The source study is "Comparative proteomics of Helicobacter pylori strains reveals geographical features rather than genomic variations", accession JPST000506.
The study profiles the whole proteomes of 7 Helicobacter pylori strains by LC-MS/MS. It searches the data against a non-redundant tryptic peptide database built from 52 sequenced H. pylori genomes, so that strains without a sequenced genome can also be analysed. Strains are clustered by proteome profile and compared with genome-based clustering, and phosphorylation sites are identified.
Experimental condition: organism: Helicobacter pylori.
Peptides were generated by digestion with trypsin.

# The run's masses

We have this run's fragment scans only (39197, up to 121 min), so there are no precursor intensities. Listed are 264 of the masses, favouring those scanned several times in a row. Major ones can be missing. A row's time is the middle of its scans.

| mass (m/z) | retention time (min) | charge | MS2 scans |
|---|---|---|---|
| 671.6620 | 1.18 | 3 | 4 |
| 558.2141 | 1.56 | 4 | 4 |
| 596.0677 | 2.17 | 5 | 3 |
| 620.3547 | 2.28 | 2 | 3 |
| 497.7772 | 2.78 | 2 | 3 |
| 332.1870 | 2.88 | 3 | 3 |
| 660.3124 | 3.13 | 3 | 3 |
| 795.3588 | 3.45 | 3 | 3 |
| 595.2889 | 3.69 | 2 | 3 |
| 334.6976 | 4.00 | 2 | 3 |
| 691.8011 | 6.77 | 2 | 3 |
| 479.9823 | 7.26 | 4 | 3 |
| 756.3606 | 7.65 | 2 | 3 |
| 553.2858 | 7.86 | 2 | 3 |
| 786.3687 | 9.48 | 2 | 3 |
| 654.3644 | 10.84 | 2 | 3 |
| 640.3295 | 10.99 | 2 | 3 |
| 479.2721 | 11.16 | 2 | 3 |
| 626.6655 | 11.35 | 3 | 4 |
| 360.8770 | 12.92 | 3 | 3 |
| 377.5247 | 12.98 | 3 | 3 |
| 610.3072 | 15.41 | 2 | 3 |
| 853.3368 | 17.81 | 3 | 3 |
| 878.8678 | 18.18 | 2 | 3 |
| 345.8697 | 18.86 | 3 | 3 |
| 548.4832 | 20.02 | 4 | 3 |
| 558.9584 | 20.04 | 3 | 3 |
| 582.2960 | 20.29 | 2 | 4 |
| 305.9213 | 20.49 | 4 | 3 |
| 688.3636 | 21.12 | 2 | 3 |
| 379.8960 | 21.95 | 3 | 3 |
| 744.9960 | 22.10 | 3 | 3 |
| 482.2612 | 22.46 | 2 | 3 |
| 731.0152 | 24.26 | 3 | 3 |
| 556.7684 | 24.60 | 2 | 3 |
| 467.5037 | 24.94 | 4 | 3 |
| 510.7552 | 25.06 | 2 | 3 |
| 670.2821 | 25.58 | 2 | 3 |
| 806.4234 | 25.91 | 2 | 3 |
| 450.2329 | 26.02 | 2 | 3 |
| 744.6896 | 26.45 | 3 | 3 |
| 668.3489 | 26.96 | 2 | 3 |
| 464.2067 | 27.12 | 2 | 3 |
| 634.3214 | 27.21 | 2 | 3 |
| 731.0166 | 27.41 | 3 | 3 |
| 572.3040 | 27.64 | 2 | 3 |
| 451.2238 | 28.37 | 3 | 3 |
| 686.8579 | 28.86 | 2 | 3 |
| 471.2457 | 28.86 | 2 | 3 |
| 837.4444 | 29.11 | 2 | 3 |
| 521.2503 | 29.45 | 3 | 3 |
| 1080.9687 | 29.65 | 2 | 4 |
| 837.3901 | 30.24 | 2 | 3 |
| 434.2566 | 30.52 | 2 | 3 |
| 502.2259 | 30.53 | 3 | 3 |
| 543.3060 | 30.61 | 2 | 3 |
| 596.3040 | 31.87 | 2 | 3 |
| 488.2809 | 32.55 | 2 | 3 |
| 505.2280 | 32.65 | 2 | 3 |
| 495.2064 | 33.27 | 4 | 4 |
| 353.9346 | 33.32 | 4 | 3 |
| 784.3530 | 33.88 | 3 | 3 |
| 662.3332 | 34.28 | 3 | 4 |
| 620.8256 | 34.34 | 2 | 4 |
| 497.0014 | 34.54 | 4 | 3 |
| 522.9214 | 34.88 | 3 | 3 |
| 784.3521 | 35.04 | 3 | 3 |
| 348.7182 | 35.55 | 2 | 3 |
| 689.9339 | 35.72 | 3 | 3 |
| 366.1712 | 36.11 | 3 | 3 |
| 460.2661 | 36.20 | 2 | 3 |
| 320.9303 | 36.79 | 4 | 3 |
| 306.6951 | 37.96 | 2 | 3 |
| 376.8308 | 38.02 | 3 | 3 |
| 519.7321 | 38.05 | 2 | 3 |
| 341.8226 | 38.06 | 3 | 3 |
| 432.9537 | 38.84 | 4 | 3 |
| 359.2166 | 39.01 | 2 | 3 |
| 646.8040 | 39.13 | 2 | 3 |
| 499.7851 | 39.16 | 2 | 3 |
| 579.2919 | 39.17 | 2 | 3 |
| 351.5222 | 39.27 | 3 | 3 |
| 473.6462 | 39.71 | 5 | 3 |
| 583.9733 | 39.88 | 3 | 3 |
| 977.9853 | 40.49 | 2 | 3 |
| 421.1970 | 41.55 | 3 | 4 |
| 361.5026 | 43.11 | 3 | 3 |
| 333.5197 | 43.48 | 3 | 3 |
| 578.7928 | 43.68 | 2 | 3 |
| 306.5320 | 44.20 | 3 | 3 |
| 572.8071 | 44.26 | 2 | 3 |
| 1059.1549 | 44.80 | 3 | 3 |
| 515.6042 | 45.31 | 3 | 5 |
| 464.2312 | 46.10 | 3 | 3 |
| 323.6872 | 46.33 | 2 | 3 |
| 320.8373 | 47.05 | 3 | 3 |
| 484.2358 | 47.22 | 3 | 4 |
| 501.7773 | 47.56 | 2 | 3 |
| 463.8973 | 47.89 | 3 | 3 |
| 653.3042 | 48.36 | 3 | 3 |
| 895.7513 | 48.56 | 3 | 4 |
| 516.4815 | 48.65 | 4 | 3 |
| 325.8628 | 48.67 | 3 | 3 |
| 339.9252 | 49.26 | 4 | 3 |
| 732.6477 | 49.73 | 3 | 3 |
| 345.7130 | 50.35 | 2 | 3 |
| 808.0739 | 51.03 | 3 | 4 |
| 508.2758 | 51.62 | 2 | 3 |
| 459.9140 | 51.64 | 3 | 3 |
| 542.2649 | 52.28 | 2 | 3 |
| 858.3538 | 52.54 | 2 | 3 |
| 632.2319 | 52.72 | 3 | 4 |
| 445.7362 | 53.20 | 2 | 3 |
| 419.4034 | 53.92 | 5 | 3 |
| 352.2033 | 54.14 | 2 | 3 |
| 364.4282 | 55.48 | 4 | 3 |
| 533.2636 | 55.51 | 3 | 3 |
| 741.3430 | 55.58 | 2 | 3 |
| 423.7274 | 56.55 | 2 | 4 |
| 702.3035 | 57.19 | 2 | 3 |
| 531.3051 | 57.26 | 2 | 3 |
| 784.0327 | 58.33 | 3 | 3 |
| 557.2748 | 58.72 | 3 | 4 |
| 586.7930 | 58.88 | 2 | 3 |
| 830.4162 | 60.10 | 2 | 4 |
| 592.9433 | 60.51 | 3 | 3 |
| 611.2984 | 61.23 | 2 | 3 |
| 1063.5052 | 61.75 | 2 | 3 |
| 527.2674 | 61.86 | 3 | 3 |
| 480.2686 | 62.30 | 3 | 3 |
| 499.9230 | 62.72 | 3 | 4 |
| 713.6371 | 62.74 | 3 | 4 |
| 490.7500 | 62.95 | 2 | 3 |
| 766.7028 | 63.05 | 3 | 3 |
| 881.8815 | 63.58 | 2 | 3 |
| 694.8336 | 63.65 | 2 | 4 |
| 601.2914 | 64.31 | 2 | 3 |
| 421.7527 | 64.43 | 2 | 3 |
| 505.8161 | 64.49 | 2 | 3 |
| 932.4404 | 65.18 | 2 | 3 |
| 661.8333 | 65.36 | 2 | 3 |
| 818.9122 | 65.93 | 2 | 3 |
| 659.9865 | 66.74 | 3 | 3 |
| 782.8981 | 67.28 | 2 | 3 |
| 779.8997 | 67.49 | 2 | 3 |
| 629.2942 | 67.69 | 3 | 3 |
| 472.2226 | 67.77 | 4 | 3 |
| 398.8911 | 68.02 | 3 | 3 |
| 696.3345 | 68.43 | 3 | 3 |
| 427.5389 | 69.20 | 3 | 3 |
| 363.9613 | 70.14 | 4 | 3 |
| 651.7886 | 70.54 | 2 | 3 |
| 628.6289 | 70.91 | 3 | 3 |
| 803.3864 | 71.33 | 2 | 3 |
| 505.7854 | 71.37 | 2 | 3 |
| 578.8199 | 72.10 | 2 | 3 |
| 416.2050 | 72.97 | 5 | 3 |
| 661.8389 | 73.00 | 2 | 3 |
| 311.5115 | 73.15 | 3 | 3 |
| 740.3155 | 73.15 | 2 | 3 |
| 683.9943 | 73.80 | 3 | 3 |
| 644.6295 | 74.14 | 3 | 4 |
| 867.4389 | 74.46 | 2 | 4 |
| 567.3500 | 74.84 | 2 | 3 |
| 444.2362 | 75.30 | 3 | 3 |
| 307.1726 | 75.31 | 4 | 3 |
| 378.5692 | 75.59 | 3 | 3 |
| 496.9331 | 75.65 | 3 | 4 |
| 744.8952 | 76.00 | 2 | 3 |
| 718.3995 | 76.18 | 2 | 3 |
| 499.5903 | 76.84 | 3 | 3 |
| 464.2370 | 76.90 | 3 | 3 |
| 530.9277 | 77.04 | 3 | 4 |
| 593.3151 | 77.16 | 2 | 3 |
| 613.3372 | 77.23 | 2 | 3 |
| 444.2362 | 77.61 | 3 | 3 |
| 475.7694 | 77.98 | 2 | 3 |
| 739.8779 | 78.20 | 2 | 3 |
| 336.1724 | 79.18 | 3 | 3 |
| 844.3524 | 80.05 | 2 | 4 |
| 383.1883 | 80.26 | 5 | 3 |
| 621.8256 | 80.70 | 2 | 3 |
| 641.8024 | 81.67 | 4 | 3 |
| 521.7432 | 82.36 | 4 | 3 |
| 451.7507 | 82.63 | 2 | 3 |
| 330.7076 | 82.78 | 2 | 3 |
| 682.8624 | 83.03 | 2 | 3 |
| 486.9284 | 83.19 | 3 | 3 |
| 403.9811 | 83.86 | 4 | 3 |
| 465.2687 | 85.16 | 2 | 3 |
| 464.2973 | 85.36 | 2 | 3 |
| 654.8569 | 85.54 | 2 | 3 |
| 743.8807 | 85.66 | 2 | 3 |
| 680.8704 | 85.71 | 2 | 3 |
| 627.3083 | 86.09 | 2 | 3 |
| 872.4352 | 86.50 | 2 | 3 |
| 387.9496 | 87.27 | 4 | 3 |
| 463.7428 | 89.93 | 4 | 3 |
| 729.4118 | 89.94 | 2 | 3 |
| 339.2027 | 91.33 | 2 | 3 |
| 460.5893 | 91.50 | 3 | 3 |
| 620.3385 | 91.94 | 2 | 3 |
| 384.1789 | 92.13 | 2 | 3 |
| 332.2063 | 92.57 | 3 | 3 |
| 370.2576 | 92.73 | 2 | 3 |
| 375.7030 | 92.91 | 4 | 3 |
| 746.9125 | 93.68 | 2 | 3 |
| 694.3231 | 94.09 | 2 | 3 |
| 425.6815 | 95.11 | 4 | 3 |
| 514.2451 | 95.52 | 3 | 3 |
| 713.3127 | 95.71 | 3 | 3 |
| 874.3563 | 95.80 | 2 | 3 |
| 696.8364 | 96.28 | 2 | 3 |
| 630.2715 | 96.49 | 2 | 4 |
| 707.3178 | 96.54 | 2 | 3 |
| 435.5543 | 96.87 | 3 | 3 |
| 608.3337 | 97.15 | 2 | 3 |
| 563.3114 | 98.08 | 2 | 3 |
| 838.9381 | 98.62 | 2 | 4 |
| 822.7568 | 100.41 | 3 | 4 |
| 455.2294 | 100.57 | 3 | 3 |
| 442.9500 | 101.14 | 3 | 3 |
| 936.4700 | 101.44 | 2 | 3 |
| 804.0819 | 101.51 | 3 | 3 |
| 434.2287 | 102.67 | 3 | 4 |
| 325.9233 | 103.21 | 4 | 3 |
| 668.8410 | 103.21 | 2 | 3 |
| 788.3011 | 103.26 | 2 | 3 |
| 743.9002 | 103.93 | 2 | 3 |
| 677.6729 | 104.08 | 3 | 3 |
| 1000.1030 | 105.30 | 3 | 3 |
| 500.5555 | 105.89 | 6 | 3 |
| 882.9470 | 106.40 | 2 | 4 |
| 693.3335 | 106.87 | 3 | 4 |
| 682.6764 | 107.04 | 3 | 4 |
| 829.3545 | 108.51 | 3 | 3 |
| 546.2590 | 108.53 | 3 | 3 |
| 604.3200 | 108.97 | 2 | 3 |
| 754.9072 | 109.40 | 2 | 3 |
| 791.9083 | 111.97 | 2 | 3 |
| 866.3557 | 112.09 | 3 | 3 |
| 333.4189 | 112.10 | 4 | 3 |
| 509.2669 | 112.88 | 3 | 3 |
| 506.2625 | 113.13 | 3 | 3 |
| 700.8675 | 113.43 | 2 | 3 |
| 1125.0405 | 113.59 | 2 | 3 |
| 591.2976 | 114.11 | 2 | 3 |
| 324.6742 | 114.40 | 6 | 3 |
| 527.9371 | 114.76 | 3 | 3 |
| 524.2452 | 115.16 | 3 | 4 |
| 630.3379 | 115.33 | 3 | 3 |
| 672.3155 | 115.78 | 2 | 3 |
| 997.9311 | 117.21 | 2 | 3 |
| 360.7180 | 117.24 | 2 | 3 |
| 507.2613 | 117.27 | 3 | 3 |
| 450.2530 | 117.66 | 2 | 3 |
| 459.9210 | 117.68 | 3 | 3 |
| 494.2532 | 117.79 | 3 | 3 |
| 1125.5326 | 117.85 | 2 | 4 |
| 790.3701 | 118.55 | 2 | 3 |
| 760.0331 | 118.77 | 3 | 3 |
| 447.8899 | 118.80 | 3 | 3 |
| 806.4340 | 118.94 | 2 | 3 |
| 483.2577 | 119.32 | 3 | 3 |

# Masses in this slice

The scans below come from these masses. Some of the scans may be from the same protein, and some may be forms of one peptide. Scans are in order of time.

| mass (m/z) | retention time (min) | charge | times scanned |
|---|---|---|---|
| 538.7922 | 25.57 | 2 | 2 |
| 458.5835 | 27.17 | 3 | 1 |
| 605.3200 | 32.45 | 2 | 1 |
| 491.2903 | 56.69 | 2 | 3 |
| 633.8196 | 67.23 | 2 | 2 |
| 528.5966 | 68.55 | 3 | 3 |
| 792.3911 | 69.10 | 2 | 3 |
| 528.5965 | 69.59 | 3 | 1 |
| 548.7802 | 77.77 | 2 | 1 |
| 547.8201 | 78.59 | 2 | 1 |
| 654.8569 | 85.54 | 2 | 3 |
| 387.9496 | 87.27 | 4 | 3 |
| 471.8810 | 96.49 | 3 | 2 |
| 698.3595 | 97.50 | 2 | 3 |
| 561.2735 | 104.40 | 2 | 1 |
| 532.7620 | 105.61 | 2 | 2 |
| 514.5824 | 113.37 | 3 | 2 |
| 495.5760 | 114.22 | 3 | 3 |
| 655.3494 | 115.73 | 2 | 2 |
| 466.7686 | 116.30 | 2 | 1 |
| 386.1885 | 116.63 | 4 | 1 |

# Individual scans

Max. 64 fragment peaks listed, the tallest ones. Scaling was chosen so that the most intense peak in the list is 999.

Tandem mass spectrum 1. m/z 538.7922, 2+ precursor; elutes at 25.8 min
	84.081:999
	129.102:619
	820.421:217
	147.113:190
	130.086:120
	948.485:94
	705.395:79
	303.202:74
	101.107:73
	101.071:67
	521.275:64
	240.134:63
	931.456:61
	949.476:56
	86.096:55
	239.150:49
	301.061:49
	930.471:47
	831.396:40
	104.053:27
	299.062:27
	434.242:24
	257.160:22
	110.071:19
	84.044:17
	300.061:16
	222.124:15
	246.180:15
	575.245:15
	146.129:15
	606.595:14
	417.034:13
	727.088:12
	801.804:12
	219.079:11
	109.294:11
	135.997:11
Likeliest peptide: KQDALSMGVK, 99%
Ion assignments: immonium Q-NH3 = 84.04 | immonium K-NH3 = 84.08 | immonium L/I = 86.10 | immonium Q = 101.07 | a1 = 101.11 | immonium M = 104.05 | y1-H2O = 129.10 | y1-NH3 = 130.09 | y1 = 147.11 | b2-H2O = 239.15 | b2-NH3 = 240.13 | y2 = 246.18 | b2 = 257.16 | y3 = 303.20 | y4 = 434.24 | y5 = 521.28 | y7 = 705.40 | y8 = 820.42 | b8 = 831.40 | b9 = 930.47 | y9-NH3 = 931.46 | y9 = 948.49

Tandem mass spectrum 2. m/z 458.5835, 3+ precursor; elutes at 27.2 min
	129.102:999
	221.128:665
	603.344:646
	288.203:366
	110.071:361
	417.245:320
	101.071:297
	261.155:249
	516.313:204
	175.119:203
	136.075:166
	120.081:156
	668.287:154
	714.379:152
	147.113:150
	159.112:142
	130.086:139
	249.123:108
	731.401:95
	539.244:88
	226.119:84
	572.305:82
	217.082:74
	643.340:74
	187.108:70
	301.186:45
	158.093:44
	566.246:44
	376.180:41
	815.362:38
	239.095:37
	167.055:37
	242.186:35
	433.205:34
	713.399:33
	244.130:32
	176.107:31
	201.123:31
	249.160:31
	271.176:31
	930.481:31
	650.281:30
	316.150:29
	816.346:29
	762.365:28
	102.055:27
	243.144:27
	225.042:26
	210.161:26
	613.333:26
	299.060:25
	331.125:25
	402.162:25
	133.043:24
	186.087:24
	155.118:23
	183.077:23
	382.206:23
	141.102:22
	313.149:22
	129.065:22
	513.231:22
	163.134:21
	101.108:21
Likeliest peptide: IKTDNAQSVEIR, 99%
Ion assignments: immonium Q = 101.07 | immonium K = 101.11 | immonium E = 102.06 | y1-NH3 = 158.09 | y1 = 175.12 | b2 = 242.19 | y2-NH3 = 271.18 | y2 = 288.20 | internal-SVE = 316.15 | internal-TDN = 331.13 | internal-TDNA = 402.16 | y3 = 417.25 | y4 = 516.31 | b5 = 572.31 | y5 = 603.34 | b6 = 643.34 | y6-H2O = 713.40 | y6-NH3 = 714.38 | y6 = 731.40

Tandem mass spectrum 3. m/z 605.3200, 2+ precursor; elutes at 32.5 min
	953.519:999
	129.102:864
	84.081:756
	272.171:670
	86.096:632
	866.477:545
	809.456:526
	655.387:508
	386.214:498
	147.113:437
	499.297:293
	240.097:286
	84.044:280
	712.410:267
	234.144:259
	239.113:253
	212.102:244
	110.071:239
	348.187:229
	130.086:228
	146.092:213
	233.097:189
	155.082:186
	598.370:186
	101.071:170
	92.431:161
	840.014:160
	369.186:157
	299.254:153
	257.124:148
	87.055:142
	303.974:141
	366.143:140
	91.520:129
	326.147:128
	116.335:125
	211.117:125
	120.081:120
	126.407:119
Likeliest peptide: QQSGPGGVINPR, 99%
Ion assignments: immonium Q-NH3 = 84.04 | immonium L/I = 86.10 | immonium N = 87.06 | a1 = 101.07 | internal-GP = 155.08 | internal-NP = 212.10 | b2-H2O = 239.11 | b2-NH3 = 240.10 | b2 = 257.12 | y2 = 272.17 | b3-H2O = 326.15 | y3-NH3 = 369.19 | y3 = 386.21 | y4 = 499.30 | y5 = 598.37 | y6 = 655.39 | y7 = 712.41 | y8 = 809.46 | y9 = 866.48 | y10 = 953.52

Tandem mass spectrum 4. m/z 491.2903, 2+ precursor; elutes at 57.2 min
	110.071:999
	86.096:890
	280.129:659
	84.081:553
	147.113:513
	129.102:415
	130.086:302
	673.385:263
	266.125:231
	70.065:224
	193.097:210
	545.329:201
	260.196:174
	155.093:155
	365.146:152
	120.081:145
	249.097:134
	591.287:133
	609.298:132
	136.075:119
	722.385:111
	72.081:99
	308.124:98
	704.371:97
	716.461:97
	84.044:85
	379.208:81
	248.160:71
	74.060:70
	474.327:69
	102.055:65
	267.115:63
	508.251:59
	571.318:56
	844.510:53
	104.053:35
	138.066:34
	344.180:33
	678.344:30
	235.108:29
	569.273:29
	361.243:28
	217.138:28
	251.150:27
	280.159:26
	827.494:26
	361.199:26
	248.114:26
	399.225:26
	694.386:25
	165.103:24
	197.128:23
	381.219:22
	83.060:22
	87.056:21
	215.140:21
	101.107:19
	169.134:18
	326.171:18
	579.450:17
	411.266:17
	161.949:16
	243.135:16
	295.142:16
Likeliest peptide: HQIETLLK, 50% or HQIETILK, 50%
Ion assignments (best match): immonium T = 74.06 | immonium E-H2O = 84.04 | immonium K-NH3 = 84.08 | immonium L/I = 86.10 | immonium K = 101.11 | immonium E = 102.06 | immonium H = 110.07 | y1-H2O = 129.10 | y1-NH3 = 130.09 | y1 = 147.11 | internal-TL-H2O = 197.13 | internal-TL = 215.14 | internal-IE = 243.14 | b2-H2O = 248.11 | b2-NH3 = 249.10 | y2 = 260.20 | b2 = 266.13 | internal-IET-H2O = 326.17 | internal-IET = 344.18 | b3-H2O = 361.20 | b3 = 379.21 | y4 = 474.33 | b4 = 508.25 | b5-H2O = 591.29 | b5 = 609.30 | a6 = 694.39 | b6-H2O = 704.37 | y6 = 716.46 | b6 = 722.39 | y7-NH3 = 827.49 | y7 = 844.51

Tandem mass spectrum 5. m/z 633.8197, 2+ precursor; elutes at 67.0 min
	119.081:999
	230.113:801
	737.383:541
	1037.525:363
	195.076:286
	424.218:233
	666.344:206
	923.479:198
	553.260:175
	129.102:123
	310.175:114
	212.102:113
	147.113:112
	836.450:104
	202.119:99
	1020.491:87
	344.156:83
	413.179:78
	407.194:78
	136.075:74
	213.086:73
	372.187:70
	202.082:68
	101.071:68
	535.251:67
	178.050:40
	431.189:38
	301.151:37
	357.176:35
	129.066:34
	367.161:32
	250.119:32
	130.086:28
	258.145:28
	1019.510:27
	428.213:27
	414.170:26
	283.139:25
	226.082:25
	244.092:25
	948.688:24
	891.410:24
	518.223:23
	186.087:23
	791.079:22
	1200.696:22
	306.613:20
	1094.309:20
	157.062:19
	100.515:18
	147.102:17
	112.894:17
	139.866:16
Likeliest peptide: TQNSVALENYK, 99%
Ion assignments: immonium Q = 101.07 | y1-H2O = 129.10 | y1-NH3 = 130.09 | immonium Y = 136.08 | y1 = 147.11 | internal-NS = 202.08 | a2 = 202.12 | b2-H2O = 212.10 | b2-NH3 = 213.09 | internal-EN-H2O = 226.08 | b2 = 230.11 | internal-EN = 244.09 | internal-SVA = 258.15 | internal-NSV-H2O = 283.14 | internal-NSV = 301.15 | y2 = 310.18 | b3 = 344.16 | internal-LEN = 357.18 | internal-NSVA = 372.19 | y3-NH3 = 407.19 | b4-H2O = 413.18 | y3 = 424.22 | internal-ALEN = 428.21 | b4 = 431.19 | y4-H2O = 535.25 | y4 = 553.26 | y5 = 666.34 | y6 = 737.38 | y7 = 836.45 | y8 = 923.48 | y9-H2O = 1019.51 | y9-NH3 = 1020.49 | y9 = 1037.53

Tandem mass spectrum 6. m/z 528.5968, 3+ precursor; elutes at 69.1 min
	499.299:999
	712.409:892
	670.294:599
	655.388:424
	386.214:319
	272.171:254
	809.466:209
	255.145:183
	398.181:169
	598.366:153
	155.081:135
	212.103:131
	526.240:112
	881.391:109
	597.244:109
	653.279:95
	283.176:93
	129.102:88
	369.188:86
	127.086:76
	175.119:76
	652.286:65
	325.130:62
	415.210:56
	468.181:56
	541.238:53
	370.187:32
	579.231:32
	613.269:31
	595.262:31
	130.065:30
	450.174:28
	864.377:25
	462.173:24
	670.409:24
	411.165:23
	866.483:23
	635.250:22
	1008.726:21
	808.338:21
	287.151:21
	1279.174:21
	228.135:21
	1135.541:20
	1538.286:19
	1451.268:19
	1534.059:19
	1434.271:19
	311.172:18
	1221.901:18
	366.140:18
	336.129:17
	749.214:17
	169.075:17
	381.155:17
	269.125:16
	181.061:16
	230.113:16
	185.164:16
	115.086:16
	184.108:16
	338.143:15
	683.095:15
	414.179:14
Likeliest peptide: M[+15.9949]WQQQGPGGVINPR, 98%
Ion assignments: internal-GP-CO = 127.09 | internal-GP = 155.08 | y1 = 175.12 | internal-NP-CO = 184.11 | internal-NP = 212.10 | internal-IN = 228.14 | y2-NH3 = 255.15 | internal-GPGG = 269.13 | y2 = 272.17 | internal-PGGV = 311.17 | y3-NH3 = 369.19 | y3 = 386.21 | b3-CH4SO = 398.18 | y4 = 499.30 | b4-CH4SO = 526.24 | y5 = 598.37 | y6 = 655.39 | y7 = 712.41 | y8 = 809.47 | y9 = 866.48

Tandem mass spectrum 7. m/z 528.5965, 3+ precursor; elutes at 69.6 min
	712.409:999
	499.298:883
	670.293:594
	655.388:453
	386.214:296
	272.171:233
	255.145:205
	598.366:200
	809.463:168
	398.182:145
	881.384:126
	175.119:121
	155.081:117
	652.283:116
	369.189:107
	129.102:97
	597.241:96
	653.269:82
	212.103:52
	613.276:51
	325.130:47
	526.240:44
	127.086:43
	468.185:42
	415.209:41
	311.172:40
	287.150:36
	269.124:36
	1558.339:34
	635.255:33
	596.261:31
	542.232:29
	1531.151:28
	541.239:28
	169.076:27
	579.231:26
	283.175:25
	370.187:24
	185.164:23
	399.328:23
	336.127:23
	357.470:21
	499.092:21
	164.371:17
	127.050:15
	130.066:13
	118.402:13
Same precursor as scan 6. The peaks in common include that scan's y1, y2, y3, y4, y5, y6, y7 and y8.
Likeliest peptide: M[+15.9949]WQQQGPGGVINPR, 98%
Ion assignments: internal-GP-CO = 127.09 | internal-GP = 155.08 | y1 = 175.12 | internal-NP = 212.10 | y2-NH3 = 255.15 | internal-GPGG = 269.12 | y2 = 272.17 | internal-PGGV = 311.17 | y3-NH3 = 369.19 | y3 = 386.21 | b3-CH4SO = 398.18 | y4 = 499.30 | b4-CH4SO = 526.24 | y5 = 598.37 | y6 = 655.39 | y7 = 712.41 | y8 = 809.46

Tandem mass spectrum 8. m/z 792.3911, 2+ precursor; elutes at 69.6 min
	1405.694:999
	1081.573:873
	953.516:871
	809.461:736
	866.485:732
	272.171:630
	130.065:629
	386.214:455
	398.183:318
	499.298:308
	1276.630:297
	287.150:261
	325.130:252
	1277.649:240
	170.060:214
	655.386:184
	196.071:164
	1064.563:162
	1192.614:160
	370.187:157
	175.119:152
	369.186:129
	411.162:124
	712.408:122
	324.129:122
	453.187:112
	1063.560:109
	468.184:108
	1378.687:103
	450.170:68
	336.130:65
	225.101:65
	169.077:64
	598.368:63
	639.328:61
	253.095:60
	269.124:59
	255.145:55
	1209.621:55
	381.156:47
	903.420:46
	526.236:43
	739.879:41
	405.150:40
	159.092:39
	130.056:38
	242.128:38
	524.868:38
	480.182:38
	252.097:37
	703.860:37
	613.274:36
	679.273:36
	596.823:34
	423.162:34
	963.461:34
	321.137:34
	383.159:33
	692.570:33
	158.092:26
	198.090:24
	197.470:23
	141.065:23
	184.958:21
Same neutral mass as scan 7, at another charge and at about the same time. The peaks in common include scan 7's y1, y2, y3, y4, y5, y6, y7 and y8.
Likeliest peptide: M[+15.9949]WQQQGPGGVINPR, 98%
Ion assignments: y1-NH3 = 158.09 | immonium W = 159.09 | y1 = 175.12 | y2-NH3 = 255.15 | internal-GPGG = 269.12 | y2 = 272.17 | y3-NH3 = 369.19 | y3 = 386.21 | b3-CH4SO = 398.18 | y4 = 499.30 | b4-CH4SO = 526.24 | y5 = 598.37 | y6 = 655.39 | y7 = 712.41 | y8 = 809.46 | y9 = 866.49

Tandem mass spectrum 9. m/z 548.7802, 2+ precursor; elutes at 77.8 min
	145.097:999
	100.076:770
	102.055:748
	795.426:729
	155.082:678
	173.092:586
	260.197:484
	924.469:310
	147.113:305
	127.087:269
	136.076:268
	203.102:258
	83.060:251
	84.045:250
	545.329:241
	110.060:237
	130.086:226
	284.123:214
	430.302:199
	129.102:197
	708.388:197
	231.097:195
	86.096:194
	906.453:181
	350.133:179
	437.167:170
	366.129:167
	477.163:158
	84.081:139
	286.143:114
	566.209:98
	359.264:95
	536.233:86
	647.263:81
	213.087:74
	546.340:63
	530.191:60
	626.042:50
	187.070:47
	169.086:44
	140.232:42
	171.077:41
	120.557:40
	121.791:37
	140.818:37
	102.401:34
Likeliest peptide: ATESYDAVIK, 99%
Ion assignments: immonium E-H2O = 84.05 | immonium K-NH3 = 84.08 | immonium L/I = 86.10 | immonium E = 102.06 | y1-H2O = 129.10 | y1-NH3 = 130.09 | immonium Y = 136.08 | a2 = 145.10 | y1 = 147.11 | b2-H2O = 155.08 | b2 = 173.09 | internal-DA = 187.07 | internal-TE-CO = 203.10 | internal-TE-H2O = 213.09 | internal-TE = 231.10 | y2 = 260.20 | b3-H2O = 284.12 | internal-YDA = 350.13 | y3 = 359.26 | internal-SYD = 366.13 | y4 = 430.30 | internal-SYDA = 437.17 | y5 = 545.33 | y6 = 708.39 | y7 = 795.43 | y8-H2O = 906.45 | y8 = 924.47

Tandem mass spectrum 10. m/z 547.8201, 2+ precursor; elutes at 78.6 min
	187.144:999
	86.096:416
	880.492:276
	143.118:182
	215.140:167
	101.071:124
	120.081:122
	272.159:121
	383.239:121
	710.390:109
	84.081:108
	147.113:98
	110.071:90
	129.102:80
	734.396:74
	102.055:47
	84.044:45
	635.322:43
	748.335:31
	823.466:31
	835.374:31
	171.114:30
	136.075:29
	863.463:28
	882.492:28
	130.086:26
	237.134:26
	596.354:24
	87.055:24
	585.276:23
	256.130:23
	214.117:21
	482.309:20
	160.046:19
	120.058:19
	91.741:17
Likeliest peptide: TLGLNNVHVK, 99%
Ion assignments: immonium K-NH3 = 84.08 | immonium L/I = 86.10 | immonium N = 87.06 | immonium H = 110.07 | y1-H2O = 129.10 | y1-NH3 = 130.09 | internal-LG-CO = 143.12 | y1 = 147.11 | internal-LG = 171.11 | a2 = 187.14 | internal-NV = 214.12 | b2 = 215.14 | internal-VH = 237.13 | b3 = 272.16 | y3 = 383.24 | y4 = 482.31 | y5 = 596.35 | y6 = 710.39 | y7 = 823.47 | y8-NH3 = 863.46 | y8 = 880.49

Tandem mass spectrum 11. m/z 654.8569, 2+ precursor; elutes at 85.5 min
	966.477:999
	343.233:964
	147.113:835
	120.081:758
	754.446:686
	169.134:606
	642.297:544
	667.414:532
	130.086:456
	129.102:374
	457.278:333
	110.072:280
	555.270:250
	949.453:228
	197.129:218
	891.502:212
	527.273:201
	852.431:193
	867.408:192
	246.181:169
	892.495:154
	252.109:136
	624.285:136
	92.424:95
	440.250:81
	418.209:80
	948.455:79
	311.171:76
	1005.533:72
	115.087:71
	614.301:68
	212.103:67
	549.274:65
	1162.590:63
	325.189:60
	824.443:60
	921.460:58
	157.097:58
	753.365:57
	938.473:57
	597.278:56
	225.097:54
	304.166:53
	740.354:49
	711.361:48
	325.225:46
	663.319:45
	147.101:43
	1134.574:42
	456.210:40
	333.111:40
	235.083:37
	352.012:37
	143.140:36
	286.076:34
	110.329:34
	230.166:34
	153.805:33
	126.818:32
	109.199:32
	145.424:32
Likeliest peptide: VGFNHSPINPVK, 99%
Ion assignments: immonium H = 110.07 | immonium F = 120.08 | a2 = 129.10 | y1-NH3 = 130.09 | y1 = 147.11 | b2 = 157.10 | internal-PV-CO = 169.13 | internal-PV = 197.13 | internal-NP = 212.10 | internal-HS = 225.10 | y2 = 246.18 | internal-NH = 252.11 | b3 = 304.17 | internal-NPV = 311.17 | internal-PIN = 325.19 | y3-H2O = 325.23 | y3 = 343.23 | b4 = 418.21 | y4-NH3 = 440.25 | y4 = 457.28 | a5 = 527.27 | b5 = 555.27 | a6 = 614.30 | b6-H2O = 624.29 | b6 = 642.30 | y6 = 667.41 | y7 = 754.45 | a8 = 824.44 | b8 = 852.43 | y8 = 891.50 | b9-H2O = 948.46 | b9-NH3 = 949.45 | b9 = 966.48 | y9 = 1005.53 | b11 = 1162.59

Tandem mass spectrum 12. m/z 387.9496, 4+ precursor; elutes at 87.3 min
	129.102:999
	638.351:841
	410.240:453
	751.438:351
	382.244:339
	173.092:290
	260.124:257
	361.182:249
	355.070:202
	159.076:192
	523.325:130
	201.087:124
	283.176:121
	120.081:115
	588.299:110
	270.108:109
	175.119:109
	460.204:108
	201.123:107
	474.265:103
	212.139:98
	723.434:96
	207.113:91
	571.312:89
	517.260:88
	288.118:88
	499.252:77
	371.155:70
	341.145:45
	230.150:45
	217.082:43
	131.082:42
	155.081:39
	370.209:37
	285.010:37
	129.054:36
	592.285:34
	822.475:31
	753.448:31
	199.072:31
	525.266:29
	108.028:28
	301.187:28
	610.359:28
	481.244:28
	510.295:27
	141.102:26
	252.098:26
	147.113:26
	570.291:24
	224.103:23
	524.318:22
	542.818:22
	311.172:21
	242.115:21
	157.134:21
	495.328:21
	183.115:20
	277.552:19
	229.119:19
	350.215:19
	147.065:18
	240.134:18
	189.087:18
Likeliest peptide: unassigned

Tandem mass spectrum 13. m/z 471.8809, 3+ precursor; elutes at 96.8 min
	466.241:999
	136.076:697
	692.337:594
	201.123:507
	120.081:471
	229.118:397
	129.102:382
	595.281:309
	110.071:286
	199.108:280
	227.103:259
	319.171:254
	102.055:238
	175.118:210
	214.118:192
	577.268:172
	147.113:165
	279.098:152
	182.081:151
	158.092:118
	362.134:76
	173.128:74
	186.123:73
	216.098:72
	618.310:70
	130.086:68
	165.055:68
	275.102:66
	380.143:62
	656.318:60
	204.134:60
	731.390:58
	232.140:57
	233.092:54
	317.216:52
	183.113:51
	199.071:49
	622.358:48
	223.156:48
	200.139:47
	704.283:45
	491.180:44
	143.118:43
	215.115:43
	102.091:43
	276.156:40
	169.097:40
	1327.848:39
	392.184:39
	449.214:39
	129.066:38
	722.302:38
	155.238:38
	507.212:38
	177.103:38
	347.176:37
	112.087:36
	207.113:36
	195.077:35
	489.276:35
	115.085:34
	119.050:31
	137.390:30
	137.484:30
Likeliest peptide: VEYDTNPEFSGR, 99%
Ion assignments: immonium E = 102.06 | immonium R-NH3 = 112.09 | immonium F = 120.08 | immonium Y = 136.08 | y1-NH3 = 158.09 | y1 = 175.12 | internal-PE-CO = 199.11 | a2 = 201.12 | y2-NH3 = 215.12 | internal-TN = 216.10 | internal-PE = 227.10 | b2 = 229.12 | y2 = 232.14 | internal-YD = 279.10 | y3 = 319.17 | internal-YDT-H2O = 362.13 | internal-YDT = 380.14 | b3 = 392.18 | y4-NH3 = 449.21 | y4 = 466.24 | b4 = 507.21 | y5-H2O = 577.27 | y5 = 595.28 | y6 = 692.34 | b6-H2O = 704.28 | b6 = 722.30

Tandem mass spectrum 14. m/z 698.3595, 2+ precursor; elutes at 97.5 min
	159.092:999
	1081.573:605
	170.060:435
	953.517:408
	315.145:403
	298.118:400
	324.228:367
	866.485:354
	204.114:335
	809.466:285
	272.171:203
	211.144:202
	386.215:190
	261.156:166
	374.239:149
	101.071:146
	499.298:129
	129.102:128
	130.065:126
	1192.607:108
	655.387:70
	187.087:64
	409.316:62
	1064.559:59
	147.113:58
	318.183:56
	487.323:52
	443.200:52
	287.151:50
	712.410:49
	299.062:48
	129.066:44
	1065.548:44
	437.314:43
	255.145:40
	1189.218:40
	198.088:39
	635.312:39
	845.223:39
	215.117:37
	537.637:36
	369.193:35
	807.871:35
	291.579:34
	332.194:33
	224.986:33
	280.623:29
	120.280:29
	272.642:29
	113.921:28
Against scan 3, the neutral mass is about 186.08 Da heavier. Shared peaks include that scan's y2, y3, y4, y6, y7, y8, y9 and y10. Shifted by that mass: scan 3's b2 to 443.20 (b3 here).
Likeliest peptide: WQQSGPGGVINPR, 99%
Ion assignments: immonium Q = 101.07 | immonium W = 159.09 | y2-NH3 = 255.15 | y2 = 272.17 | a2 = 287.15 | b2-NH3 = 298.12 | b2 = 315.15 | y3-NH3 = 369.19 | y3 = 386.22 | b3 = 443.20 | y4 = 499.30 | y6 = 655.39 | y7 = 712.41 | y8 = 809.47 | y9 = 866.49 | y10 = 953.52 | y11-NH3 = 1064.56 | y11 = 1081.57 | y12-NH3 = 1192.61

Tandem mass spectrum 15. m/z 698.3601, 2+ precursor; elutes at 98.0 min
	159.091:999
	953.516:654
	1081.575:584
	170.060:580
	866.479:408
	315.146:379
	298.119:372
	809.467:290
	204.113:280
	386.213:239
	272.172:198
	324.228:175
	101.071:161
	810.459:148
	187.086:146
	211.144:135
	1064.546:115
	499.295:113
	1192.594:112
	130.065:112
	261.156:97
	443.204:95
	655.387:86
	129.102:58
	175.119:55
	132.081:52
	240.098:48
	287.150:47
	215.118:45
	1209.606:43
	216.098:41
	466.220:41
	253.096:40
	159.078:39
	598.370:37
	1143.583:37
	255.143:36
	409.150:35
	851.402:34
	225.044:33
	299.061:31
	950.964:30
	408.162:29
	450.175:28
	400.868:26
Same precursor as scan 14. Shared peaks include scan 14's y2, y3, y4, y6, y8, y9, y10 and y11.
Likeliest peptide: WQQSGPGGVINPR, 99%
Ion assignments: immonium Q = 101.07 | immonium W = 159.09 | y1 = 175.12 | internal-QS = 216.10 | y2-NH3 = 255.14 | y2 = 272.17 | a2 = 287.15 | b2-NH3 = 298.12 | b2 = 315.15 | y3 = 386.21 | b3 = 443.20 | y4 = 499.30 | y5 = 598.37 | y6 = 655.39 | y8 = 809.47 | y9 = 866.48 | y10 = 953.52 | y11-NH3 = 1064.55 | y11 = 1081.58 | y12-NH3 = 1192.59

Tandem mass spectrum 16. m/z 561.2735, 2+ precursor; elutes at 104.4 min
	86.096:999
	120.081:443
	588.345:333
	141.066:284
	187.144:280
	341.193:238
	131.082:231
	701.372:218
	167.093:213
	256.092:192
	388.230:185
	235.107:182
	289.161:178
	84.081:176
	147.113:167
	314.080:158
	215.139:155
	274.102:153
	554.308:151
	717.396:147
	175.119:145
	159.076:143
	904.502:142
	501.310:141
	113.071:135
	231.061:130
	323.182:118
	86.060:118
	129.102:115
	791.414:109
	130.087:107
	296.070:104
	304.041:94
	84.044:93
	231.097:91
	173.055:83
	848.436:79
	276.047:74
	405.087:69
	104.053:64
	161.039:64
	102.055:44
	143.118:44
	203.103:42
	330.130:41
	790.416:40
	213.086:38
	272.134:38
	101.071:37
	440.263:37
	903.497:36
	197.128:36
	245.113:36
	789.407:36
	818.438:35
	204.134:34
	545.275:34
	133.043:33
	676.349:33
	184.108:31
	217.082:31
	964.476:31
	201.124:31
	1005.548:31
Likeliest peptide: GTDFFNVH[+57.0215]K, 75% or none of these, 25%
Ion assignments: immonium K-NH3 = 84.08 | immonium F = 120.08 | y1-H2O = 129.10 | y1-NH3 = 130.09 | a2 = 131.08 | b2-H2O = 141.07 | y1 = 147.11 | b2 = 159.08 | b3-H2O = 256.09 | b3 = 274.10 | y2-H2O = 323.18 | y2 = 341.19 | y3 = 440.26 | y4 = 554.31 | y5 = 701.37 | y6 = 848.44

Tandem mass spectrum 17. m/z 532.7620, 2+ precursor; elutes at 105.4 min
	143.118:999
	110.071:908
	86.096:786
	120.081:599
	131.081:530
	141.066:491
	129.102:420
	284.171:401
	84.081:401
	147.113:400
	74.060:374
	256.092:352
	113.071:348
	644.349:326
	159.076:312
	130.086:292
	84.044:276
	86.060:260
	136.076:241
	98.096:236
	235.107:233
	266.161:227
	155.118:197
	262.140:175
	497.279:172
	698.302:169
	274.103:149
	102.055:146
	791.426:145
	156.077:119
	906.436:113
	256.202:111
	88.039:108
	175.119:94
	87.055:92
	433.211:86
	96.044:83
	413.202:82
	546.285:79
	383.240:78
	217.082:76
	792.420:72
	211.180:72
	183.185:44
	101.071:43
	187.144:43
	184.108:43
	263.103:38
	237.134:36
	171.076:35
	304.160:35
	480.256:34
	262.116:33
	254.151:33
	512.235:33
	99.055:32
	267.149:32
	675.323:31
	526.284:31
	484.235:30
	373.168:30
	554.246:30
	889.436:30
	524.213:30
Likeliest peptide: GTDFFNVHK, 99%
Ion assignments: immonium T = 74.06 | immonium K-NH3 = 84.08 | immonium N = 87.06 | immonium D = 88.04 | immonium H = 110.07 | immonium F = 120.08 | y1-H2O = 129.10 | y1-NH3 = 130.09 | a2 = 131.08 | b2-H2O = 141.07 | y1 = 147.11 | b2 = 159.08 | internal-TD = 217.08 | internal-DF-CO = 235.11 | internal-VH = 237.13 | b3-H2O = 256.09 | internal-DF = 263.10 | y2-H2O = 266.16 | b3 = 274.10 | y2 = 284.17 | y3 = 383.24 | y4-NH3 = 480.26 | y4 = 497.28 | internal-DFFN = 524.21 | y5 = 644.35 | y6 = 791.43

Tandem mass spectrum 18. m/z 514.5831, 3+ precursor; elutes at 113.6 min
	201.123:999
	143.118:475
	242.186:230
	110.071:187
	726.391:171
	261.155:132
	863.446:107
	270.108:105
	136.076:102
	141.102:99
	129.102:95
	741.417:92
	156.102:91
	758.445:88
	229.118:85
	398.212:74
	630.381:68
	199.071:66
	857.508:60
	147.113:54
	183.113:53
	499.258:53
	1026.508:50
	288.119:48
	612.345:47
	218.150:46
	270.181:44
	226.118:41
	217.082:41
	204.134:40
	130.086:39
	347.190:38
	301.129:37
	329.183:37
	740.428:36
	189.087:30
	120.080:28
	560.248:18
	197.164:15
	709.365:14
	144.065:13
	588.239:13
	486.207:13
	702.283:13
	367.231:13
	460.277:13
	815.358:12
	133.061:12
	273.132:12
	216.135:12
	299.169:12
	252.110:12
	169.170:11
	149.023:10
Likeliest peptide: DIDTAYHNLTH[+57.0215]GK, 70% or none of these, 30%
Ion assignments: immonium H = 110.07 | y1-H2O = 129.10 | y1-NH3 = 130.09 | immonium Y = 136.08 | y1 = 147.11 | internal-DT-CO = 189.09 | internal-DT-H2O = 199.07 | a2 = 201.12 | y2 = 204.13 | internal-DT = 217.08 | b2 = 229.12 | internal-HN = 252.11 | internal-DTA-H2O = 270.11 | internal-YH-CO = 273.13 | internal-DTA = 288.12 | internal-YH = 301.13 | internal-NLT = 329.18 | y3 = 398.21 | internal-AYHN = 486.21 | y4 = 499.26 | y5 = 612.35 | y6-NH3 = 709.37 | y6 = 726.39 | y7 = 863.45 | y8 = 1026.51

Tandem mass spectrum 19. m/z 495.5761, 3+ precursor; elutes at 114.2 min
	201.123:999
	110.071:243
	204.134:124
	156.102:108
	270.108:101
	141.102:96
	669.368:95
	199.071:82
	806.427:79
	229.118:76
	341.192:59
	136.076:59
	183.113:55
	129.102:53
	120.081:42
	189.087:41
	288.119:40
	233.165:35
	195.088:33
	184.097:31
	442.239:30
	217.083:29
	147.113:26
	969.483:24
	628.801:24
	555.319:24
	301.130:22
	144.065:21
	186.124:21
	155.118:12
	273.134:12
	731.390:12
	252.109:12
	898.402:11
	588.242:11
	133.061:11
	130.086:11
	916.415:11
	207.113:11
Likeliest peptide: DIDTAYHNLTHGK, 99%
Ion assignments: immonium H = 110.07 | y1-H2O = 129.10 | y1-NH3 = 130.09 | immonium Y = 136.08 | y1 = 147.11 | y2-H2O = 186.12 | internal-DT-CO = 189.09 | internal-HG = 195.09 | internal-DT-H2O = 199.07 | a2 = 201.12 | y2 = 204.13 | internal-DT = 217.08 | b2 = 229.12 | internal-HN = 252.11 | internal-DTA-H2O = 270.11 | internal-YH-CO = 273.13 | internal-DTA = 288.12 | internal-YH = 301.13 | y3 = 341.19 | y4 = 442.24 | y5 = 555.32 | y11++ = 628.80 | y6 = 669.37 | y7 = 806.43 | y8 = 969.48

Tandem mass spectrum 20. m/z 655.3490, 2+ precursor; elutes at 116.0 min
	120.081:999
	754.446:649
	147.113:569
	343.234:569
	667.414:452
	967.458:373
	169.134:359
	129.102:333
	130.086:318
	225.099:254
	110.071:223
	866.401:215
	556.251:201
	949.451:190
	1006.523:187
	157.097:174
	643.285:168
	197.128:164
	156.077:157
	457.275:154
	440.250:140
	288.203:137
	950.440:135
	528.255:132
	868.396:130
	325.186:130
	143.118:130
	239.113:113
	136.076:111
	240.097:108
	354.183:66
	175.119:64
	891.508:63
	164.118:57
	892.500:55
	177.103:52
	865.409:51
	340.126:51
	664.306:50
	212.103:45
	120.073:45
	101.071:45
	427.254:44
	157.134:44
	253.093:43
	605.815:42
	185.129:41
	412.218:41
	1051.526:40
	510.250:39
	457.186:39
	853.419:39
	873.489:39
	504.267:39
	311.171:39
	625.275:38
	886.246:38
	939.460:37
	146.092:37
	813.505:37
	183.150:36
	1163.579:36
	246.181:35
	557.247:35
Compared with scan 11, the neutral mass is about 0.98 Da heavier. The peaks in common include that scan's b2, y1, y2, y3, y4, y6, y7 and y8. Moved by the same mass: scan 11's b5 to 556.25, b6 to 643.29, b8 to 853.42, b9 to 967.46, b11 to 1163.58.
Likeliest peptide: VGFN[+0.9840]HSPINPVK, 99%
Ion assignments: immonium H = 110.07 | immonium F = 120.08 | a2 = 129.10 | y1-NH3 = 130.09 | y1 = 147.11 | b2 = 157.10 | internal-PV-CO = 169.13 | internal-PV = 197.13 | internal-NP = 212.10 | internal-HS = 225.10 | y2 = 246.18 | internal-N[+0.9840]H = 253.09 | internal-NPV = 311.17 | internal-PIN = 325.19 | internal-N[+0.9840]HS = 340.13 | y3 = 343.23 | internal-SPIN = 412.22 | y4-NH3 = 440.25 | internal-GFN[+0.9840]H = 457.19 | y4 = 457.28 | a5 = 528.26 | b5 = 556.25 | y11++ = 605.82 | b6-H2O = 625.28 | b6 = 643.29 | y6 = 667.41 | y7 = 754.45 | b8 = 853.42 | y8-H2O = 873.49 | y8 = 891.51 | b9-H2O = 949.45 | b9-NH3 = 950.44 | b9 = 967.46 | y9 = 1006.52 | b11 = 1163.58

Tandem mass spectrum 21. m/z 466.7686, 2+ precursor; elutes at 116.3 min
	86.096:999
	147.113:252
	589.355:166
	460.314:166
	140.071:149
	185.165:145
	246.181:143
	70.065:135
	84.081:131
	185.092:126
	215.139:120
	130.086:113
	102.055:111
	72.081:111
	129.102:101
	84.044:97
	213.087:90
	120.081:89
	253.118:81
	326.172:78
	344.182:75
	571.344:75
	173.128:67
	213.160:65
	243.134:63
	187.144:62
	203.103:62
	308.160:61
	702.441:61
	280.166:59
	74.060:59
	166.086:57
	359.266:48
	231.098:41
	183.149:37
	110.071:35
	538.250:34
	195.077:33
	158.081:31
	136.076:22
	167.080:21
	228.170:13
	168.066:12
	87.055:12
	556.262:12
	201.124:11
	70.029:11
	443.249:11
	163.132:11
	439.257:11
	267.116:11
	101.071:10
Likeliest peptide: ETLETLVK, 99%
Ion assignments: immonium V = 72.08 | immonium T = 74.06 | immonium E-H2O = 84.04 | immonium K-NH3 = 84.08 | immonium L/I = 86.10 | a1 = 102.06 | y1-H2O = 129.10 | y1-NH3 = 130.09 | y1 = 147.11 | internal-LV-CO = 185.17 | internal-TL-CO = 187.14 | a2 = 203.10 | b2-H2O = 213.09 | internal-LV = 213.16 | internal-TL = 215.14 | y2-H2O = 228.17 | b2 = 231.10 | internal-LE = 243.13 | y2 = 246.18 | b3-H2O = 326.17 | b3 = 344.18 | y3 = 359.27 | internal-ETLV = 443.25 | y4 = 460.31 | b5-H2O = 556.26 | y5-H2O = 571.34 | y5 = 589.36 | y6 = 702.44

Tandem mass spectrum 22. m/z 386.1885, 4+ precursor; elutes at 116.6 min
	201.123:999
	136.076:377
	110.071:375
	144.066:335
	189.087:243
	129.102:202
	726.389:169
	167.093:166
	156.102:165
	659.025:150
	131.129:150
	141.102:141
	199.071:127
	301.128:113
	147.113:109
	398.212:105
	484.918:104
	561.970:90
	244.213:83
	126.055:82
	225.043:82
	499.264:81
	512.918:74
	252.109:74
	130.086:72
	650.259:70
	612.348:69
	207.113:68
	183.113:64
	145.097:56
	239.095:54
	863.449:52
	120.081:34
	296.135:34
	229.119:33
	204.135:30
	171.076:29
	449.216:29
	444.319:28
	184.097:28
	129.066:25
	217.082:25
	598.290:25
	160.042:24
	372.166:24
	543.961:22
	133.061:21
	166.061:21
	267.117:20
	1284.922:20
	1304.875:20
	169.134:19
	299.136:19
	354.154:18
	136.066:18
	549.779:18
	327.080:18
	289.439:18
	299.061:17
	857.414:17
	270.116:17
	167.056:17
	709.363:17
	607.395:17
Against scan 19, this peptide measures about 57.02 Da heavier. Shared peaks include scan 19's b2, y1 and y2. Shifted by that mass: scan 19's y3 to 398.21, y4 to 499.26, y5 to 612.35, y6 to 726.39, y7 to 863.45.
Likeliest peptide: DIDTAYHNLTH[+57.0215]GK, 90%
Ion assignments: immonium H = 110.07 | y1-H2O = 129.10 | y1-NH3 = 130.09 | immonium Y = 136.08 | y1 = 147.11 | y4+++ = 167.09 | internal-DT-CO = 189.09 | internal-DT-H2O = 199.07 | a2 = 201.12 | y2 = 204.14 | internal-DT = 217.08 | b2 = 229.12 | internal-HN = 252.11 | internal-TH[+57.0215] = 296.14 | internal-YH = 301.13 | internal-AYH = 372.17 | y3 = 398.21 | y4 = 499.26 | y5 = 612.35 | y6-NH3 = 709.36 | y6 = 726.39 | y7 = 863.45

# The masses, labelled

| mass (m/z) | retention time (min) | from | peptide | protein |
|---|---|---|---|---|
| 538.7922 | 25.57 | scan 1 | KQDALSMGVK | Alcohol dehydrogenase (A0A1Q9J8M6) |
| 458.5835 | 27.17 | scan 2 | IKTDNAQSVEIR | ATP F0F1 synthase subunit B (A0A2T6USM6) |
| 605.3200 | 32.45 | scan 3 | QQSGPGGVINPR | Outer membrane beta-barrel protein HofC (A0AAE5NYV2) |
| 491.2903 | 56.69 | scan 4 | HQIETLLK (I or L uncertain) | ATP F0F1 synthase subunit B (A0A2T6USM6) |
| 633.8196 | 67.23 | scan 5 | TQNSVALENYK | ribC |
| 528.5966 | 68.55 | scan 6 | M[+15.9949]WQQQGPGGVINPR | a variant or close relative of Outer membrane beta-barrel protein HofC (A0AAE5NYV2) |
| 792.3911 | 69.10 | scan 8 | M[+15.9949]WQQQGPGGVINPR | a variant or close relative of Outer membrane beta-barrel protein HofC (A0AAE5NYV2) |
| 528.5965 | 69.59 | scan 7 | M[+15.9949]WQQQGPGGVINPR | a variant or close relative of Outer membrane beta-barrel protein HofC (A0AAE5NYV2) |
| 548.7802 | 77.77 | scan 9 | ATESYDAVIK | ATP F0F1 synthase subunit B (A0A2T6USM6) |
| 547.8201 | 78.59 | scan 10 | TLGLNNVHVK | a variant or close relative of pcm |
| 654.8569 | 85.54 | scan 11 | VGFNHSPINPVK | Outer membrane beta-barrel protein HofC (A0AAE5NYV2) |
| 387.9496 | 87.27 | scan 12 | unassigned | - |
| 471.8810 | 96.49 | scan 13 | VEYDTNPEFSGR | a variant or close relative of Outer membrane beta-barrel protein HofC (A0AAE5NYV2) |
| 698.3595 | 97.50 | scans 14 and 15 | WQQSGPGGVINPR | Outer membrane beta-barrel protein HofC (A0AAE5NYV2) |
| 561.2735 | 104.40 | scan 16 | GTDFFNVH[+57.0215]K (uncertain) | dps, if the peptide is right |
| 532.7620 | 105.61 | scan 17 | GTDFFNVHK | dps |
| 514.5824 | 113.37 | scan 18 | DIDTAYHNLTH[+57.0215]GK (uncertain) | Alcohol dehydrogenase (A0A1Q9J8M6), if the peptide is right |
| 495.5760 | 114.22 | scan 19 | DIDTAYHNLTHGK | Alcohol dehydrogenase (A0A1Q9J8M6) |
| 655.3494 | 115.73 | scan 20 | VGFN[+0.9840]HSPINPVK | Outer membrane beta-barrel protein HofC (A0AAE5NYV2) |
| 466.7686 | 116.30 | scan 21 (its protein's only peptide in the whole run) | ETLETLVK | ispDF (rests on one peptide) |
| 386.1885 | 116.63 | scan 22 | DIDTAYHNLTH[+57.0215]GK | Alcohol dehydrogenase (A0A1Q9J8M6) |

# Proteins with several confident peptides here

- Scans 1, 19 and 22: 2 peptides of Alcohol dehydrogenase (BIZ48_05780, A0A1Q9J8M6). These scans cover residues 213-222 and 322-334 of its 348 residues. Scan 18 may belong here too.
- Scans 2, 4 and 9: 3 peptides of ATP F0F1 synthase subunit B (EC574_07580, A0A2T6USM6). These scans cover residues 50-69 and 86-95 of its 144 residues.
- Scans 3, 6, 7, 8, 11, 13, 14, 15 and 20: 5 peptides of Outer membrane beta-barrel protein HofC (BB406_07770, A0AAE5NYV2) or of its close relatives.